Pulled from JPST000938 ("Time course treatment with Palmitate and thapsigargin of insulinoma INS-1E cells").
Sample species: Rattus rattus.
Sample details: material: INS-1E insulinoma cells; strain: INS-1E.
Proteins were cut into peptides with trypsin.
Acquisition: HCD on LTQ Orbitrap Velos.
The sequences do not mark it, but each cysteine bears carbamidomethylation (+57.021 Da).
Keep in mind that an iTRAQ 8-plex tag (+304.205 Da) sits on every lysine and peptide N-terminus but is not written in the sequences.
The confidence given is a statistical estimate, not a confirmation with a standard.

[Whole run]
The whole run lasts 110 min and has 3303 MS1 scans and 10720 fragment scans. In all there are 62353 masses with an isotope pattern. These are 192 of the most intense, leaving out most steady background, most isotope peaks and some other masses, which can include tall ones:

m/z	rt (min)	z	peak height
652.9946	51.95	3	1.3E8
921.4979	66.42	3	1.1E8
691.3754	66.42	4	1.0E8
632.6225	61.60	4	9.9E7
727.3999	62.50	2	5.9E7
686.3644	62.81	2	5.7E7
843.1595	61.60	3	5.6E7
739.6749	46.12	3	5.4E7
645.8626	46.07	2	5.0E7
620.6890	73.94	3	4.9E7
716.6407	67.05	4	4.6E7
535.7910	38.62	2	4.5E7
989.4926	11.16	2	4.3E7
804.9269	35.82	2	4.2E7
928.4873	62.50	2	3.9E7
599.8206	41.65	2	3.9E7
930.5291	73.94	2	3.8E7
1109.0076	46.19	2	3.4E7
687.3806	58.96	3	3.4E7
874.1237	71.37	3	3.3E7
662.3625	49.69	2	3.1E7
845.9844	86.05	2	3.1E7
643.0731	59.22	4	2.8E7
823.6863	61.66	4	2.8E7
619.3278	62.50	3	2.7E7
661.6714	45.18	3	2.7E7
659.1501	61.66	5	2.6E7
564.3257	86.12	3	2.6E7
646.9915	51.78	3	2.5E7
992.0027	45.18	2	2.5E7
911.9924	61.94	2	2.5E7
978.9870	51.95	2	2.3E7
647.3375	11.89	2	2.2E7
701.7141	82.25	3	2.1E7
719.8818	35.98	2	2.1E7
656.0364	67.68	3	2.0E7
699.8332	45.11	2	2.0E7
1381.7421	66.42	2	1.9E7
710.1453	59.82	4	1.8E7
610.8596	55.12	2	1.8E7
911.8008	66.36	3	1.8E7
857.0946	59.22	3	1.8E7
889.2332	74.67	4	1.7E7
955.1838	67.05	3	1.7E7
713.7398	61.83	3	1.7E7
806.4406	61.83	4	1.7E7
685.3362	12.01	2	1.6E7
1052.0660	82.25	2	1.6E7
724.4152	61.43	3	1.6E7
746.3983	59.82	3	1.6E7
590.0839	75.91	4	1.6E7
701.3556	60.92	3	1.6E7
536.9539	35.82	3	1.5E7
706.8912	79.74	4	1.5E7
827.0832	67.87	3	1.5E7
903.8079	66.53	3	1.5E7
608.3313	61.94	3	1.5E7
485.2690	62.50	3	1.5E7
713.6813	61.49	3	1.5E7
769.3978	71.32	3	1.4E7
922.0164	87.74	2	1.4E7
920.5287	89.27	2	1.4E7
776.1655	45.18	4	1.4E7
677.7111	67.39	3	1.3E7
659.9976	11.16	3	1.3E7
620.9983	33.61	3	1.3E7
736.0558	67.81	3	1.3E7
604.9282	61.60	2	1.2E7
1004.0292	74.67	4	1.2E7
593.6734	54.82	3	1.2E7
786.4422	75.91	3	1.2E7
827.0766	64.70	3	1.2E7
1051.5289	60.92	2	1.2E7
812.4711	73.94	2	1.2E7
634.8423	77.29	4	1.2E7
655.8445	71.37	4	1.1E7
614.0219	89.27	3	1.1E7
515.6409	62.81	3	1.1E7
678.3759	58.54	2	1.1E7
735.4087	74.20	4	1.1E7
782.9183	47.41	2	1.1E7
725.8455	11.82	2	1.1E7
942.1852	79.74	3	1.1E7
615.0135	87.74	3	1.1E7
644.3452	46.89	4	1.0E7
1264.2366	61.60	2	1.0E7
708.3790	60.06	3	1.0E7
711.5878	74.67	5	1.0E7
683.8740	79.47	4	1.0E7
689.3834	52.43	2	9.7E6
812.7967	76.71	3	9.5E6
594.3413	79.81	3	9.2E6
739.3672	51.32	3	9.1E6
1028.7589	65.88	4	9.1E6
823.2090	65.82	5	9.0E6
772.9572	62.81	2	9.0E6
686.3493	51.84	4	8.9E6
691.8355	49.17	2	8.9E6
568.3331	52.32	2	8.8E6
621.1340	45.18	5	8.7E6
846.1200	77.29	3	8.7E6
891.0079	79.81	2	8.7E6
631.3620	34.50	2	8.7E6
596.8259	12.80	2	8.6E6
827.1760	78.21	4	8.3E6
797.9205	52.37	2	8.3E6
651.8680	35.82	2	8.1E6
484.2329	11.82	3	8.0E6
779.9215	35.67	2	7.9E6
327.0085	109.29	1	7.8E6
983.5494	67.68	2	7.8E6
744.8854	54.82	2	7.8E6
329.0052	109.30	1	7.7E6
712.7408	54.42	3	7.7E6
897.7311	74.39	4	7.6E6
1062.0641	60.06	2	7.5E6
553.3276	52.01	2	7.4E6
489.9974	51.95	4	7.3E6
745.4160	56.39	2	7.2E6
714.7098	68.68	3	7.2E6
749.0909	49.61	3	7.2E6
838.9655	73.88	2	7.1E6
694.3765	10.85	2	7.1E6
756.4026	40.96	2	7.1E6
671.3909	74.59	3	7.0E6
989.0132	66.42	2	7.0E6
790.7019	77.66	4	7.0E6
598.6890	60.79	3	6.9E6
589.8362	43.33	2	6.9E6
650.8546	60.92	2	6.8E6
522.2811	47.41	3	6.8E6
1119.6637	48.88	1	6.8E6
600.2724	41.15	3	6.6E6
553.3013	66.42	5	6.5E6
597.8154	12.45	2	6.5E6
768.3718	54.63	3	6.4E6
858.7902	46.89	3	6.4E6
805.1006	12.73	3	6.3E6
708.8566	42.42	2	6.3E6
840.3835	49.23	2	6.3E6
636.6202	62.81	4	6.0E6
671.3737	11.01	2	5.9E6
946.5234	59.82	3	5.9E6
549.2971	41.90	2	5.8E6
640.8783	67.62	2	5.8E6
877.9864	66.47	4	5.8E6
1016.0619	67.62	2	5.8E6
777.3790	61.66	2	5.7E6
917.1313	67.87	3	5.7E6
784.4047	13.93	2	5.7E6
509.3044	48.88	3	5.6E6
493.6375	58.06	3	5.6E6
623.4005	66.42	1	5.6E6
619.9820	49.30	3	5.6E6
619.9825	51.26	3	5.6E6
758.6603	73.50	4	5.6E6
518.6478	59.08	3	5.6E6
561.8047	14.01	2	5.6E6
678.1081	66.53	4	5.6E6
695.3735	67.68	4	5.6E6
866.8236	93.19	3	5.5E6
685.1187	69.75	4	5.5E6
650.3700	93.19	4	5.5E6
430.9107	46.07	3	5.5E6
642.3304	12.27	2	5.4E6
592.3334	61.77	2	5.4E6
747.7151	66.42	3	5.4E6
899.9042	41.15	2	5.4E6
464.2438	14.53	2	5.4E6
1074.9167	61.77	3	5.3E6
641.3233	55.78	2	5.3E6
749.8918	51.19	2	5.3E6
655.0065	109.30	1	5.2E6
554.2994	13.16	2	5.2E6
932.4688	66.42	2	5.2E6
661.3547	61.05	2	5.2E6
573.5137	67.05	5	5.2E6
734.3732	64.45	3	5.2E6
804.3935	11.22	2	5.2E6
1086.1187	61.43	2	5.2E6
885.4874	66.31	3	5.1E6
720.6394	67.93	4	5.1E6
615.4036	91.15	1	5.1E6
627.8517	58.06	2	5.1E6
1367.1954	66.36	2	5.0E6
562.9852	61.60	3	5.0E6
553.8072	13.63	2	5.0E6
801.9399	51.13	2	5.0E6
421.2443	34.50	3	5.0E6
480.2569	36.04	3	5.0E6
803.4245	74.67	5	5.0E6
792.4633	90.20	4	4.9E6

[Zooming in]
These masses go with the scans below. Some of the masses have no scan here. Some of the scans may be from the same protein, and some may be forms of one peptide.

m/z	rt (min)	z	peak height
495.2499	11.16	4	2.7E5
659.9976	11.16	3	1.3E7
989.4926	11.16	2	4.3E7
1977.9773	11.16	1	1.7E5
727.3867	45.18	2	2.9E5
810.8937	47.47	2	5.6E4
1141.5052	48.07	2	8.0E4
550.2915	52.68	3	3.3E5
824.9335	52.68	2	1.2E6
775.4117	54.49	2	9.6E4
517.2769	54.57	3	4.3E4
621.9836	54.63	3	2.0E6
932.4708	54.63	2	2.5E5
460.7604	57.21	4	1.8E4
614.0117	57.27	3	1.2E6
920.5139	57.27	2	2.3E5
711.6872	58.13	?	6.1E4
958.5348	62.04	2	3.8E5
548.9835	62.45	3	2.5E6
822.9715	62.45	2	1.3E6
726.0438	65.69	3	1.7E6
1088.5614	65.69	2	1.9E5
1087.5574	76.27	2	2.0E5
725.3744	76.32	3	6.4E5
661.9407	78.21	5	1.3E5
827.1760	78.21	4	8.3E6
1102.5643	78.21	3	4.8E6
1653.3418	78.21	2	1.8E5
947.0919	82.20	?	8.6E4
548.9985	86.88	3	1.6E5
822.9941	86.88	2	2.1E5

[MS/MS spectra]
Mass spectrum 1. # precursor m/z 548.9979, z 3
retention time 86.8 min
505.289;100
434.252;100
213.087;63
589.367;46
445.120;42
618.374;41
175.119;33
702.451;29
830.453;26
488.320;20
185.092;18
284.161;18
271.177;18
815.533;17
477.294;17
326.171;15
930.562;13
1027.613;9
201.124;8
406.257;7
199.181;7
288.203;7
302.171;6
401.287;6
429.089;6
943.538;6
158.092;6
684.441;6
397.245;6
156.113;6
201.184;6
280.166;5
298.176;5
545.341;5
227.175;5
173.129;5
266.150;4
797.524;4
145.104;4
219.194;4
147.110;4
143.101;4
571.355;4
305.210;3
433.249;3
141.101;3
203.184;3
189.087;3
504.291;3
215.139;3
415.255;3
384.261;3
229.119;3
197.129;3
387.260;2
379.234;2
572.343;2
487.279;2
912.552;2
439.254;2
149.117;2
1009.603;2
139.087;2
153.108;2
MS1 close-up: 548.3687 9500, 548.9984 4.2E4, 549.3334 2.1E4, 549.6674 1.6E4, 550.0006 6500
Matched peaks: 158.092 y1-NH3; 173.129 internal SI-CO; 175.119 y1; 185.092 internal PD-CO; 189.087 internal TS; 197.129 internal LT-H2O; 199.181 internal IL-CO; 201.124 internal SI; 213.087 internal PD; 215.139 internal LT; 227.175 internal IL; 229.119 internal DI; 271.177 y2-NH3; 284.161 internal LTS-H2O; 288.203 y2; 302.171 internal LTS; 305.210 tag ion; 326.171 internal LPD; 384.261 y3-NH3; 401.287 y3; 406.257 a1; 415.255 internal ILTS; 434.252 b1; 439.254 internal LPDI; 477.294 a2; 487.279 b2-H2O; 488.320 y4; 505.289 b2; 571.355 y5-H2O; 572.343 y5-NH3; 589.367 y5; 618.374 b3; 684.441 y6-H2O; 702.451 y6; 797.524 y7-H2O; 815.533 y7; 830.453 b5; 912.552 y8-H2O; 930.562 y8; 943.538 b6; 1009.603 y9-H2O; 1027.613 y9
Sequence: EALPDILTSIIR (prob. 0.99)
Protein: Lon protease homolog 2, peroxisomal (Lonp2, Q3MIB4, Rattus norvegicus)

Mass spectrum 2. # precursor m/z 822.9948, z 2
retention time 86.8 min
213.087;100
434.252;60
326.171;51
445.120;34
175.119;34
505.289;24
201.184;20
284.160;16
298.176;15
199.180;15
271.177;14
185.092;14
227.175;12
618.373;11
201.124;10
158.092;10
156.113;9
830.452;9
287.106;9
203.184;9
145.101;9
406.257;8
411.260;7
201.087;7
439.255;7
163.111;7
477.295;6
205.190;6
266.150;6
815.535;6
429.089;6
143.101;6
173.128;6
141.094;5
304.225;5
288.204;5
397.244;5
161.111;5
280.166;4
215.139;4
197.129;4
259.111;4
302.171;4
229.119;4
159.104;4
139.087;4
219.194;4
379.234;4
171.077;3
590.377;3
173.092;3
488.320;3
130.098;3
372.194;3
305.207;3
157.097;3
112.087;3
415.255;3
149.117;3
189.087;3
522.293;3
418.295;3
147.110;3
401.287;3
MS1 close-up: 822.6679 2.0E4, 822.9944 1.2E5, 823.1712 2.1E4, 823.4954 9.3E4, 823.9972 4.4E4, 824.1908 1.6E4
Same neutral mass as scan 1, in a different charge state and at about the same time. Shared peaks include scan 1's b2, b3, b5, y1, y2, y3, y4 and y7.
Matched peaks: 112.087 immonium R-NH3; 158.092 y1-NH3; 175.119 y1; 271.177 y2-NH3; 284.160 internal LTS-H2O; 288.204 y2; 302.171 internal LTS; 305.207 tag ion; 326.171 internal LPD; 401.287 y3; 406.257 a1; 415.255 internal ILTS; 434.252 b1; 439.255 internal LPDI; 477.295 a2; 488.320 y4; 505.289 b2; 590.377 a3; 618.373 b3; 815.535 y7; 830.452 b5
Sequence: EALPDILTSIIR (prob. 0.99)
Protein: Lon protease homolog 2, peroxisomal (Lonp2, Q3MIB4, Rattus norvegicus)

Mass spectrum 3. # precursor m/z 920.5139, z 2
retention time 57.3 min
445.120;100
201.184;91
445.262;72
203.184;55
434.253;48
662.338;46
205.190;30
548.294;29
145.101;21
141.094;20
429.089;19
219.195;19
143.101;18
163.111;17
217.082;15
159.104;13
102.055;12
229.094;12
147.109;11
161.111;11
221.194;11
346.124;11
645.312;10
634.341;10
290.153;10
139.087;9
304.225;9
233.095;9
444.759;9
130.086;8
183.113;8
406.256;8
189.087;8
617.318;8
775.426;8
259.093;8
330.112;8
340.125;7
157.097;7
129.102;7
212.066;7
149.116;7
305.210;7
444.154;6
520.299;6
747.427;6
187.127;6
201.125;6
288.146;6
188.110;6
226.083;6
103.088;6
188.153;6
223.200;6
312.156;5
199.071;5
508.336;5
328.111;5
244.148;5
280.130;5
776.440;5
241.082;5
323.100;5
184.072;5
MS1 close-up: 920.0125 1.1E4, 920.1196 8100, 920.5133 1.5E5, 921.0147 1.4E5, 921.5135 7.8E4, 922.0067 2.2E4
Matched peaks: 102.055 immonium E; 305.210 tag ion; 406.256 a1; 434.253 b1; 508.336 y2; 520.299 a2; 548.294 b2; 634.341 a3; 645.312 b3-NH3; 662.338 b3; 747.427 a4; 775.426 b4; 776.440 b4 isotope
Sequence: ENNLSEEVLGK (prob. 0.99)
Protein: Disks large-associated protein 4 (Dlgap4, P97839, Rattus norvegicus)

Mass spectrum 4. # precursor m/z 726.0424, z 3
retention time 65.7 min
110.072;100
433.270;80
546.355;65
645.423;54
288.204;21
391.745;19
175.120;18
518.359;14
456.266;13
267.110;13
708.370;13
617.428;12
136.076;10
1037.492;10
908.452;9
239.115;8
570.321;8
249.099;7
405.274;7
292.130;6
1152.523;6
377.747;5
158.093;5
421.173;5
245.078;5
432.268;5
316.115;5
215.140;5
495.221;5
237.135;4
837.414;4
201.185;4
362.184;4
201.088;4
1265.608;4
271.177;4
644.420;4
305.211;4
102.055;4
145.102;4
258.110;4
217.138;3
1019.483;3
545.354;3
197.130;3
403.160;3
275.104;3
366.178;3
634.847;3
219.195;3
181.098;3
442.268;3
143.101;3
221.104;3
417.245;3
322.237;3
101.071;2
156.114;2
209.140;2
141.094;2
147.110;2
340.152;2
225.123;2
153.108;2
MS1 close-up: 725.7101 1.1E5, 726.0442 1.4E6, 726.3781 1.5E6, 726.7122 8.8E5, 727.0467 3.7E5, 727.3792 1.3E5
Matched peaks: 101.071 immonium Q; 102.055 immonium E; 110.072 immonium H; 136.076 immonium Y; 158.093 y1-NH3; 175.120 y1; 201.088 internal EA; 209.140 internal VH-CO; 237.135 internal VH; 239.115 internal HE-CO; 245.078 internal DE; 249.099 internal HE-H2O; 258.110 internal QE; 267.110 internal HE; 271.177 y2-NH3; 288.204 y2; 292.130 internal YQ; 305.211 tag ion; 316.115 internal DEA; 366.178 internal VHE; 391.745 b4++; 403.160 internal EYQ-H2O; 405.274 a1; 417.245 y3; 421.173 internal EYQ; 433.270 b1; 456.266 b5++; 495.221 internal HELD; 518.359 a2; 546.355 b2; 570.321 b7++; 617.428 a3; 634.847 b8++; 645.423 b3; 708.370 y5; 837.414 y6; 908.452 y7; 1019.483 y8-H2O; 1037.492 y8; 1152.523 y9; 1265.608 y10
Sequence: QLVHELDEAEYQEIR (prob. 0.99)
Protein: Proteasome activator complex subunit 1 (Psme1, Q63797, Rattus norvegicus)

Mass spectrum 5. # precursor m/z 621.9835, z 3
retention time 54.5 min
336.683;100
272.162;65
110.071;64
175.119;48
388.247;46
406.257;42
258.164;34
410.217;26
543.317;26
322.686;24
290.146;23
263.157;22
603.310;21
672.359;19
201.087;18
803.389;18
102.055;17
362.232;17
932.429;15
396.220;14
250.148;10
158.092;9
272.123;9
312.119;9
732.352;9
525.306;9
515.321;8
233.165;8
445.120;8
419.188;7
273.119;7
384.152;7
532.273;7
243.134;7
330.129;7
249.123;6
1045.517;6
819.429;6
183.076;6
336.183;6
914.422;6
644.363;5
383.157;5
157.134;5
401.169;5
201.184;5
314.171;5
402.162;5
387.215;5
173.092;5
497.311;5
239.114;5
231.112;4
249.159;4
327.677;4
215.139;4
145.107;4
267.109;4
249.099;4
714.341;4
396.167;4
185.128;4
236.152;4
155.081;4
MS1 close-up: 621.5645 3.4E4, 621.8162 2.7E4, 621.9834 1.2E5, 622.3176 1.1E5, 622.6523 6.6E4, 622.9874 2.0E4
Matched peaks: 102.055 immonium E; 110.071 immonium H; 157.134 internal AI-CO; 158.092 y1-NH3; 173.092 internal EA-CO; 175.119 y1; 183.076 internal EA-H2O; 185.128 internal AI; 201.087 internal EA; 215.139 internal IE-CO; 239.114 internal HE-CO; 243.134 internal IE; 249.099 internal HE-H2O; 263.157 b2-H2O++; 267.109 internal HE; 272.123 internal AEA; 272.162 b2++; 273.119 y2-NH3; 290.146 y2; 312.119 internal EAE-H2O; 314.171 internal IEA; 327.677 b3-H2O++; 330.129 internal EAE; 336.683 b3++; 401.169 internal EAEA; 402.162 y3-NH3; 406.257 b1; 410.217 b4++; 419.188 y3; 515.321 a2; 525.306 b2-H2O; 532.273 y4; 543.317 b2; 603.310 y5; 644.363 a3; 672.359 b3; 714.341 y6-H2O; 732.352 y6; 803.389 y7; 819.429 b4; 914.422 y8-H2O; 932.429 y8; 1045.517 y9
Sequence: THEFIEAEAIEDR (prob. 0.99)
Protein: SAFB-like transcription modulator (Sltm, A0A0G2K904, Rattus norvegicus)

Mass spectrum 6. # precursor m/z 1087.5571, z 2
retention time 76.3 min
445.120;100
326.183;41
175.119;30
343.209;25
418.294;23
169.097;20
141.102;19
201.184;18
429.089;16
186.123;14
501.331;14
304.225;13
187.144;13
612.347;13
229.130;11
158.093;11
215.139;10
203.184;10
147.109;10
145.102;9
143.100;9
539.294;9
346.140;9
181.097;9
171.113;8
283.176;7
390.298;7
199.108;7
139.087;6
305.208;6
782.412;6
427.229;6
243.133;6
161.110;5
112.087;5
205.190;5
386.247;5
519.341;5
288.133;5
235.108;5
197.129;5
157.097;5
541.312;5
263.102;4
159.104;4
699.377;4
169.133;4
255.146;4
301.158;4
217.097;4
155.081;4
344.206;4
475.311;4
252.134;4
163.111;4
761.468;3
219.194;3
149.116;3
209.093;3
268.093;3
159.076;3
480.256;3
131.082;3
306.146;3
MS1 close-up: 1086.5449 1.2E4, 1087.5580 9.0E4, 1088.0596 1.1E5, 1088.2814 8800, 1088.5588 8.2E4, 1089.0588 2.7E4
Matched peaks: 112.087 immonium R-NH3; 158.093 y1-NH3; 175.119 y1; 229.130 y2-NH3; 288.133 internal FSA-H2O; 305.208 tag ion; 306.146 internal FSA; 326.183 y3-NH3; 343.209 y3; 344.206 y3 isotope; 390.298 a1; 418.294 b1; 427.229 y4-NH3; 501.331 b2-H2O; 519.341 b2; 541.312 y5; 612.347 y6; 699.377 y7; 761.468 b4; 782.412 y8-CH4SO
Sequence: LTLEFSAFDM(+15.99)SAPTPAR (prob. 0.99)
Protein: Ubiquitin-like modifier-activating enzyme ATG7 (Atg7, Q641Y5, Rattus norvegicus)

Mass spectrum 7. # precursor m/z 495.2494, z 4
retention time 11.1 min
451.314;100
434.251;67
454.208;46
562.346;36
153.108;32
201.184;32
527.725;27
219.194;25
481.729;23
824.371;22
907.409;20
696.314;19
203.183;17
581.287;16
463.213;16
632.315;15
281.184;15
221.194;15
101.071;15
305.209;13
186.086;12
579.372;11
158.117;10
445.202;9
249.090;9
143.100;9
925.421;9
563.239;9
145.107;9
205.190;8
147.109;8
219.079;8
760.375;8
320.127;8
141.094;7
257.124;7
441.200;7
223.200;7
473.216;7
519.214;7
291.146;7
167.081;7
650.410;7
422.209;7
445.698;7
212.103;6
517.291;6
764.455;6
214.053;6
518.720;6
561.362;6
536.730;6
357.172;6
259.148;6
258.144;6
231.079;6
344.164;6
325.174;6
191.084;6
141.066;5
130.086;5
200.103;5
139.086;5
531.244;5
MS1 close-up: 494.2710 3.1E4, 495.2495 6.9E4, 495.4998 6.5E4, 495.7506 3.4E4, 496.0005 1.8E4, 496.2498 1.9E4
Matched peaks: 101.071 immonium Q; 257.124 internal AAN; 305.209 tag ion; 320.127 internal TM(+15.99)A; 434.251 b1; 451.314 y1; 517.291 b2-CH4SO; 561.362 y2-H2O; 562.346 y2-NH3; 579.372 y2; 581.287 b2; 632.315 b3-CH4SO; 650.410 y3; 696.314 b3; 760.375 b4-CH4SO; 764.455 y4; 824.371 b4; 907.409 b5-H2O; 925.421 b5
Sequence: EM(+15.99)DQTM(+15.99)AANAQK (prob. 0.99)
Protein: UMP-CMP kinase (Cmpk1, Q4KM73, Rattus norvegicus)

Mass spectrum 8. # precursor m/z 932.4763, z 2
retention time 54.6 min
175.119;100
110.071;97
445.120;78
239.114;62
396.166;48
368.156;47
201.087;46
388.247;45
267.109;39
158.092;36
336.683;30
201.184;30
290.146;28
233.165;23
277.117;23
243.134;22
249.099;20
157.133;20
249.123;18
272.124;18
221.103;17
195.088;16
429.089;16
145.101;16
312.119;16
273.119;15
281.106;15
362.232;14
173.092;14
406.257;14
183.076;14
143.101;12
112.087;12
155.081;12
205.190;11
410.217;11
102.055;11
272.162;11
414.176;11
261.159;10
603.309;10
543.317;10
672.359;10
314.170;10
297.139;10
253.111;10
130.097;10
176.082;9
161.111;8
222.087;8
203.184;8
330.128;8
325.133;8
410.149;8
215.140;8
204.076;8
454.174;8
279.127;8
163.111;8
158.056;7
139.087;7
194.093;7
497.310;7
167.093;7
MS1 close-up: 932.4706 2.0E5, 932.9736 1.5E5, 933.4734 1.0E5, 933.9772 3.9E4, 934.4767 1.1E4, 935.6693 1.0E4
The same neutral mass as scan 5, at another charge and at about the same time. Shared peaks include scan 5's b1, b2, b3, y1, y2 and y5.
Matched peaks: 102.055 immonium E; 110.071 immonium H; 112.087 immonium R-NH3; 158.092 y1-NH3; 175.119 y1; 272.124 internal AEA; 273.119 y2-NH3; 290.146 y2; 312.119 internal EAE-H2O; 314.170 internal IEA; 330.128 internal EAE; 396.166 internal HEF-H2O; 406.257 b1; 414.176 internal HEF; 543.317 b2; 603.309 y5; 672.359 b3
Sequence: THEFIEAEAIEDR (prob. 0.90)
Protein: SAFB-like transcription modulator (Sltm, A0A0G2K904, Rattus norvegicus)

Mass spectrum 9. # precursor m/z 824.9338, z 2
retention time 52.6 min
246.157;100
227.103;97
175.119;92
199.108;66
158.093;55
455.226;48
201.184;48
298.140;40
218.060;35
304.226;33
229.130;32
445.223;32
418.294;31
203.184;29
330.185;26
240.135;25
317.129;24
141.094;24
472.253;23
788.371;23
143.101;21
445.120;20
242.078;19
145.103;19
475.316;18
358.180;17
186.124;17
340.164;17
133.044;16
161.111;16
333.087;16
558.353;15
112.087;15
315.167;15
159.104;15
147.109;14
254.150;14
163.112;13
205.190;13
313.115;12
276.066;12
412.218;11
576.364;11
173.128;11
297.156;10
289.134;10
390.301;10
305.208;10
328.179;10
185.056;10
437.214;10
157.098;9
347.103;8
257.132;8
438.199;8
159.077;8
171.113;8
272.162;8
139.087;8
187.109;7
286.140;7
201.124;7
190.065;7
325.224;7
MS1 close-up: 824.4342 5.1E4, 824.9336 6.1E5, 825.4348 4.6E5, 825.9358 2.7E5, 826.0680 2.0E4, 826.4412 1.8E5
Matched peaks: 112.087 immonium R-NH3; 133.044 immonium C(cam); 158.093 y1-NH3; 175.119 y1; 229.130 y2-NH3; 246.157 y2; 254.150 internal GVP; 272.162 internal TVA; 286.140 internal VAD; 298.140 internal PEA; 305.208 tag ion; 317.129 internal CGV; 333.087 internal DCG; 347.103 internal ADC; 358.180 y3-NH3; 390.301 a1; 418.294 b1; 455.226 y4-NH3; 472.253 y4; 475.316 b2; 558.353 b3-H2O; 576.364 b3; 788.371 y7
Sequence: LGTVADCGVPEAR (prob. 0.99)
Protein: Succinate-semialdehyde dehydrogenase, mitochondrial (Aldh5a1, P51650, Rattus norvegicus)

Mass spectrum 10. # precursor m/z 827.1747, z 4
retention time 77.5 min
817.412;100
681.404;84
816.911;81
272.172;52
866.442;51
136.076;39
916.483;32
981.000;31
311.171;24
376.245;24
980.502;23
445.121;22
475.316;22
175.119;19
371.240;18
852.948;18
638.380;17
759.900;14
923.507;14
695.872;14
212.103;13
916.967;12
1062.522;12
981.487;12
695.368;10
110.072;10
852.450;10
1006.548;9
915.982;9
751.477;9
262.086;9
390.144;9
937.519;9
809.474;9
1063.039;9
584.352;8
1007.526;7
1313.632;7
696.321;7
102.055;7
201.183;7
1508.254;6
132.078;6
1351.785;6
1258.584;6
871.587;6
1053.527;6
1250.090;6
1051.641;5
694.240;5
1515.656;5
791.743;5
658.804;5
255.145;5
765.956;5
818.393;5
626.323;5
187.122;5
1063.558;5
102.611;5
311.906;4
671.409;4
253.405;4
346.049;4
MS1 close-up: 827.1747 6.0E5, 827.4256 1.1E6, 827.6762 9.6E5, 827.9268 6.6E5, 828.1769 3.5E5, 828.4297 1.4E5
Matched peaks: 102.055 immonium E; 110.072 immonium H; 136.076 immonium Y; 175.119 y1; 212.103 internal PN; 255.145 y2-NH3; 262.086 internal M(+15.99)N; 272.172 y2; 311.171 internal PNV; 371.240 y3; 376.245 b1; 390.144 internal M(+15.99)NQ; 475.316 b2; 584.352 y5; 638.380 b3; 681.404 y6; 695.368 b10++; 695.872 b10++ isotope; 751.477 b4; 809.474 y7; 816.911 b12++; 817.412 b12++ isotope; 866.442 b13++; 915.982 b14++; 923.507 y8; 937.519 b6; 980.502 b15++; 981.000 b15++ isotope; 981.487 b15++ 2nd isotope; 1006.548 y9-CH4SO; 1053.527 y9-NH3
Sequence: AVYLGELSHDQDVVEYIM(+15.99)NQPNVVPR (prob. 0.99)
Protein: UDP-glucose:glycoprotein glucosyltransferase 1 (Uggt1, Q9JLA3, Rattus norvegicus)

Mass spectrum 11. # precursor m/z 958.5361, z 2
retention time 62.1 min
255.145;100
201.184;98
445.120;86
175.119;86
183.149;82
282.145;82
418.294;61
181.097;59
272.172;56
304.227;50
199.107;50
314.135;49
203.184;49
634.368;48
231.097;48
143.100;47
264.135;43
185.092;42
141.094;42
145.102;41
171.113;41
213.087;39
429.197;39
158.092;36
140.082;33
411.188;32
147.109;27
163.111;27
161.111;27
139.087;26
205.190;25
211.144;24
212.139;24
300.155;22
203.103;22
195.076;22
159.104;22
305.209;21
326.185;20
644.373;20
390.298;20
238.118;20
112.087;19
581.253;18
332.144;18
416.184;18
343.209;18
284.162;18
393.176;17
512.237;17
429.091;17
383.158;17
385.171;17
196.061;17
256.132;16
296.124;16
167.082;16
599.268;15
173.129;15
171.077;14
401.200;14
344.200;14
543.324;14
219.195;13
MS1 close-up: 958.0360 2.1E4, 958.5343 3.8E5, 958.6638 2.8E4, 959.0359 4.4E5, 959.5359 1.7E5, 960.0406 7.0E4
Matched peaks: 112.087 immonium R-NH3; 158.092 y1-NH3; 175.119 y1; 255.145 y2-NH3; 272.172 y2; 282.145 internal PTT-H2O; 296.124 internal TDP-H2O; 300.155 internal PTT; 305.209 tag ion; 314.135 internal TDP; 326.185 y3-NH3; 332.144 internal TTE; 343.209 y3; 390.298 a1; 418.294 b1; 429.197 internal PTTE; 543.324 y5; 634.368 b3; 644.373 y6
Sequence: LTDPIPTTETSIAPR (prob. 0.99)
Protein: AP2-associated protein kinase 1 (Aak1, A0A8I6A6D5, Rattus norvegicus)

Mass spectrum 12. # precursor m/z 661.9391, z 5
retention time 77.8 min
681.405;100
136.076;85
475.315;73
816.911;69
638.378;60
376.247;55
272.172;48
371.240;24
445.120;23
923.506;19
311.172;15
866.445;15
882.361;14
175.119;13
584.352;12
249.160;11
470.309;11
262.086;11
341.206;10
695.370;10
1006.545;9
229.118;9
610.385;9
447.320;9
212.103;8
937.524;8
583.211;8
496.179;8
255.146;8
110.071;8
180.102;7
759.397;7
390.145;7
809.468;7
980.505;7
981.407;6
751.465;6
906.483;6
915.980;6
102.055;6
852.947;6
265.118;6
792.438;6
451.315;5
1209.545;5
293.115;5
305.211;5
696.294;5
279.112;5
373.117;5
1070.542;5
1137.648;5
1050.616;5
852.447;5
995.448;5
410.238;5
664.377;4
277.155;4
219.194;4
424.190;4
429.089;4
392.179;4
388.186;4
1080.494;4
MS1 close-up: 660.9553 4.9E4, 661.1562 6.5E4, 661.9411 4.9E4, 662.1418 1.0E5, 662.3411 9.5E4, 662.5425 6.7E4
Same neutral mass as scan 10, in a different charge state and at about the same time. Shared peaks include scan 10's b15++, y1, y2, y3, y5, y6, y7 and y8.
Matched peaks: 102.055 immonium E; 110.071 immonium H; 136.076 immonium Y; 175.119 y1; 212.103 internal PN; 229.118 internal VE; 249.160 internal YL-CO; 255.146 y2-NH3; 262.086 internal M(+15.99)N; 265.118 internal EY-CO; 272.172 y2; 277.155 internal YL; 293.115 internal EY; 305.211 tag ion; 311.172 internal PNV; 341.206 y6++; 371.240 y3; 376.247 b1; 390.145 internal M(+15.99)NQ; 392.179 internal VEY; 410.238 internal PNVV; 424.190 internal YIM(+15.99); 447.320 a2; 470.309 y4; 475.315 b2; 496.179 internal HDQD; 584.352 y5; 610.385 a3; 638.378 b3; 664.377 y6-NH3; 681.405 y6; 695.370 b10++; 751.465 b4; 759.397 b11++; 792.438 y7-NH3; 809.468 y7; 816.911 b12++; 866.445 b13++; 906.483 y8-NH3; 915.980 b14++; 923.506 y8; 937.524 b6; 980.505 b15++; 1006.545 y9-CH4SO; 1050.616 b7; 1070.542 y9; 1137.648 b8
Sequence: AVYLGELSHDQDVVEYIM(+15.99)NQPNVVPR (prob. 0.99)
Protein: UDP-glucose:glycoprotein glucosyltransferase 1 (Uggt1, Q9JLA3, Rattus norvegicus)

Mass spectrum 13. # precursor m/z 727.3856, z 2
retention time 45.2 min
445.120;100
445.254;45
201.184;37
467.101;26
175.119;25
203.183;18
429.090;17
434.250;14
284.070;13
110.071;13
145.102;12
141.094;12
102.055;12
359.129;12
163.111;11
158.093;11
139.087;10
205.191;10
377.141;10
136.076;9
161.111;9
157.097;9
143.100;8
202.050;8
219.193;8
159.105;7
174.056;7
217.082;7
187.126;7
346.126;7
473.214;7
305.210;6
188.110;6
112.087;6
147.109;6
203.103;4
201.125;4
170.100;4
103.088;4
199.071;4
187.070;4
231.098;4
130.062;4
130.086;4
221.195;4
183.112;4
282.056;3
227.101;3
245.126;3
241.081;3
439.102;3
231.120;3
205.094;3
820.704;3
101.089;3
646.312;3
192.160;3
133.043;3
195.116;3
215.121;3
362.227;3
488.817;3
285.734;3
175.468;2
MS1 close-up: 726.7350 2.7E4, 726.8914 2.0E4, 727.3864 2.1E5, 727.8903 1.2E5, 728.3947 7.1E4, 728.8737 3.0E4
Matched peaks: none made
Sequence: not identified

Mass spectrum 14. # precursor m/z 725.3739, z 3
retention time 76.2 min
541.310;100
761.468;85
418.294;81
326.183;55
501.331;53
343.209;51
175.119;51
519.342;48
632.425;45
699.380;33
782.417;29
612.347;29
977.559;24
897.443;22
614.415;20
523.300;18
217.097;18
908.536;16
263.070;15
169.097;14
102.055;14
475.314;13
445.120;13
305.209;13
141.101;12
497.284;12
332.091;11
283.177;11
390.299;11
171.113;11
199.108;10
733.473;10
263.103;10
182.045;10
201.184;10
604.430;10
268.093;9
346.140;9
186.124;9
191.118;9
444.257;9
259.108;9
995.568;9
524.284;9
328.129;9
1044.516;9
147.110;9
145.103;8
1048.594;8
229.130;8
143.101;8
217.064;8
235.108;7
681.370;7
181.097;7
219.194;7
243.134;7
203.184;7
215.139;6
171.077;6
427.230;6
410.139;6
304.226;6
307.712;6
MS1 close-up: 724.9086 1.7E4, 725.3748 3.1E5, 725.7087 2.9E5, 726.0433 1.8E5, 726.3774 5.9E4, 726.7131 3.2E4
The same neutral mass as scan 6, at another charge and at about the same time. Shared peaks include scan 6's b1, b2, b4, y1, y3, y5, y6 and y7.
Matched peaks: 102.055 immonium E; 141.101 internal AP-CO; 169.097 internal AP; 171.113 internal PT-CO; 175.119 y1; 181.097 internal PT-H2O; 199.108 internal PT; 215.139 internal TL; 217.097 internal FS-H2O; 229.130 y2-NH3; 235.108 internal FS; 243.134 internal LE; 263.070 internal DM(+15.99); 263.103 internal FD; 305.209 tag ion; 326.183 y3-NH3; 343.209 y3; 390.299 a1; 410.139 internal FDM(+15.99); 418.294 b1; 427.230 y4-NH3; 444.257 y4; 501.331 b2-H2O; 519.342 b2; 523.300 y5-H2O; 524.284 y5-NH3; 541.310 y5; 604.430 a3; 612.347 y6; 614.415 b3-H2O; 632.425 b3; 681.370 y7-H2O; 699.380 y7; 733.473 a4; 761.468 b4; 782.417 y8-CH4SO; 897.443 y9-CH4SO; 908.536 b5; 977.559 b6-H2O; 995.568 b6; 1044.516 y10-CH4SO; 1048.594 b7-H2O
Sequence: LTLEFSAFDM(+15.99)SAPTPAR (prob. 0.99)
Protein: Ubiquitin-like modifier-activating enzyme ATG7 (Atg7, Q641Y5, Rattus norvegicus)

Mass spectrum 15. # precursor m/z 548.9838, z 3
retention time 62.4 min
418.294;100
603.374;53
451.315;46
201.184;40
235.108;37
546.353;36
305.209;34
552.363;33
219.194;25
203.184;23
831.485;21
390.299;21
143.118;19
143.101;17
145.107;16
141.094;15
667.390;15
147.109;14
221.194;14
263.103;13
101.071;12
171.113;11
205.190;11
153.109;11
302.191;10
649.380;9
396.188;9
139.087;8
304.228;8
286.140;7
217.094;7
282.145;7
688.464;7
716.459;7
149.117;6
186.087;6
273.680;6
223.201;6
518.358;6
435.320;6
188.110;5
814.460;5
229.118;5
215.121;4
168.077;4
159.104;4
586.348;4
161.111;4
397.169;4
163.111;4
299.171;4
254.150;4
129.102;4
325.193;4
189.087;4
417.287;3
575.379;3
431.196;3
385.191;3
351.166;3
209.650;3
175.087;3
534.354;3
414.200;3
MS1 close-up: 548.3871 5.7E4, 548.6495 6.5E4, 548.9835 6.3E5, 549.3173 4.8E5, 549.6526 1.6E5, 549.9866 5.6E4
Matched peaks: 101.071 immonium Q; 143.118 internal GL-CO; 171.113 internal GL; 186.087 internal QG; 229.118 internal LD; 235.108 internal DF-CO; 263.103 internal DF; 286.140 internal GLD; 299.171 internal QGL; 305.209 tag ion; 325.193 y3-H2O++; 390.299 a1; 414.200 internal QGLD; 418.294 b1; 451.315 y1; 518.358 a2; 534.354 y2-H2O; 546.353 b2; 552.363 y2; 575.379 a3; 586.348 b3-NH3; 603.374 b3; 649.380 y3-H2O; 667.390 y3; 688.464 a4; 716.459 b4; 814.460 y4; 831.485 b5
Sequence: IQGLDFDTK (prob. 0.99)
Protein: Coiled coil domain containing 88A (Ccdc88a, A0ABK0LW68, Rattus norvegicus)

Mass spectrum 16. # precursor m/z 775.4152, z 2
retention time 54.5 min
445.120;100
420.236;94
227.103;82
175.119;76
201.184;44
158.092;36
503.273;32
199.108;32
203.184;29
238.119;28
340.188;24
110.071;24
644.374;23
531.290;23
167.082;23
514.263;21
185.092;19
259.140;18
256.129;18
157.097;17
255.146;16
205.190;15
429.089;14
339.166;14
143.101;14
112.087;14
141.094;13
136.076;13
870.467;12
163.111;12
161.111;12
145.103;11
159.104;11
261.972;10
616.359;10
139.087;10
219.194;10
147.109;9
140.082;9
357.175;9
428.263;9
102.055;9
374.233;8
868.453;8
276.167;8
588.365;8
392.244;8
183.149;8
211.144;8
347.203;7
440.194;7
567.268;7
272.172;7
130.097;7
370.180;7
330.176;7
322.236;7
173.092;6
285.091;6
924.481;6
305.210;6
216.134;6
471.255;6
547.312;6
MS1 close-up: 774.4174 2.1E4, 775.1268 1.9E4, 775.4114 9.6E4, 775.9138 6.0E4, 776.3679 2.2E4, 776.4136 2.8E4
Matched peaks: 102.055 immonium E; 112.087 immonium R-NH3; 158.092 y1-NH3; 175.119 y1; 238.119 internal PSA-H2O; 256.129 internal PSA; 259.140 y2-NH3; 276.167 y2; 305.210 tag ion; 330.176 y3-NH3; 340.188 internal LPE; 347.203 y3; 357.175 internal PSAT; 392.244 a1; 420.236 b1; 503.273 b2-CH4SO; 514.263 y5-NH3; 531.290 y5; 567.268 b2; 616.359 b3-CH4SO; 644.374 y6; 870.467 y8
Sequence: DM(+15.99)LPELPSATR (prob. 0.99)
Protein: Glutamyl-tRNA(Gln) amidotransferase subunit B, mitochondrial (Gatb, A6J5Y1, Rattus norvegicus)

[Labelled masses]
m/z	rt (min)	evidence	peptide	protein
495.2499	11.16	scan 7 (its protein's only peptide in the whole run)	EM(+15.99)DQTM(+15.99)AANAQK	Cmpk1 (rests on one peptide)
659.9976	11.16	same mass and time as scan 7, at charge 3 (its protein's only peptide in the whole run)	EM(+15.99)DQTM(+15.99)AANAQK	Cmpk1 (rests on one peptide)
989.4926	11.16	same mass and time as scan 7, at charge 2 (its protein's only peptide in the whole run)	EM(+15.99)DQTM(+15.99)AANAQK	Cmpk1 (rests on one peptide)
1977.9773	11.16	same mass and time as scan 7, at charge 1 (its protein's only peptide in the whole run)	EM(+15.99)DQTM(+15.99)AANAQK	Cmpk1 (rests on one peptide)
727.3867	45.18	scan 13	unknown	-
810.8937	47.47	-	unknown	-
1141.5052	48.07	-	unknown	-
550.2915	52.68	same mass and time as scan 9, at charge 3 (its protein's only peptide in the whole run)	LGTVADCGVPEAR	Aldh5a1 (rests on one peptide)
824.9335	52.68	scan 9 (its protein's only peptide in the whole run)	LGTVADCGVPEAR	Aldh5a1 (rests on one peptide)
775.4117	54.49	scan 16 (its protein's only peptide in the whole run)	DM(+15.99)LPELPSATR	Gatb (rests on one peptide)
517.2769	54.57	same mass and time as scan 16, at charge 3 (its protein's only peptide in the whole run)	DM(+15.99)LPELPSATR	Gatb (rests on one peptide)
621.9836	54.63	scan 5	THEFIEAEAIEDR	Sltm
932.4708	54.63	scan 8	THEFIEAEAIEDR	Sltm
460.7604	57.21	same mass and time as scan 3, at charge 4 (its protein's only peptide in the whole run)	ENNLSEEVLGK	Dlgap4 (rests on one peptide)
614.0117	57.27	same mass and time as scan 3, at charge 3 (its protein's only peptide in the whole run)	ENNLSEEVLGK	Dlgap4 (rests on one peptide)
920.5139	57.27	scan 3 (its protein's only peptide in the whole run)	ENNLSEEVLGK	Dlgap4 (rests on one peptide)
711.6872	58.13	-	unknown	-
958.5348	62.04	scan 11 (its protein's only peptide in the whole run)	LTDPIPTTETSIAPR	Aak1 (rests on one peptide)
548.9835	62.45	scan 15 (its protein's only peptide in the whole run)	IQGLDFDTK	Ccdc88a (rests on one peptide)
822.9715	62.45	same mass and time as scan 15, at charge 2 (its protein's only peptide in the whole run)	IQGLDFDTK	Ccdc88a (rests on one peptide)
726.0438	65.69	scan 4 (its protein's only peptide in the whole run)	QLVHELDEAEYQEIR	Psme1 (rests on one peptide)
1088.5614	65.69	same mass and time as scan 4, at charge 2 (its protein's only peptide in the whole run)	QLVHELDEAEYQEIR	Psme1 (rests on one peptide)
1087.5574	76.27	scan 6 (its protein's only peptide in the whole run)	LTLEFSAFDM(+15.99)SAPTPAR	Atg7 (rests on one peptide)
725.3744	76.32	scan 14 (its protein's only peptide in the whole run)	LTLEFSAFDM(+15.99)SAPTPAR	Atg7 (rests on one peptide)
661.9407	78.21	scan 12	AVYLGELSHDQDVVEYIM(+15.99)NQPNVVPR	Uggt1
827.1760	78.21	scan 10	AVYLGELSHDQDVVEYIM(+15.99)NQPNVVPR	Uggt1
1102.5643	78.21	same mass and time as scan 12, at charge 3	AVYLGELSHDQDVVEYIM(+15.99)NQPNVVPR	Uggt1
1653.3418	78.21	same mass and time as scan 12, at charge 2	AVYLGELSHDQDVVEYIM(+15.99)NQPNVVPR	Uggt1
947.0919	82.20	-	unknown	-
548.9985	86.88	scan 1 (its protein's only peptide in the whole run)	EALPDILTSIIR	Lonp2 (rests on one peptide)
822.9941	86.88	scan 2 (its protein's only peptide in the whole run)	EALPDILTSIIR	Lonp2 (rests on one peptide)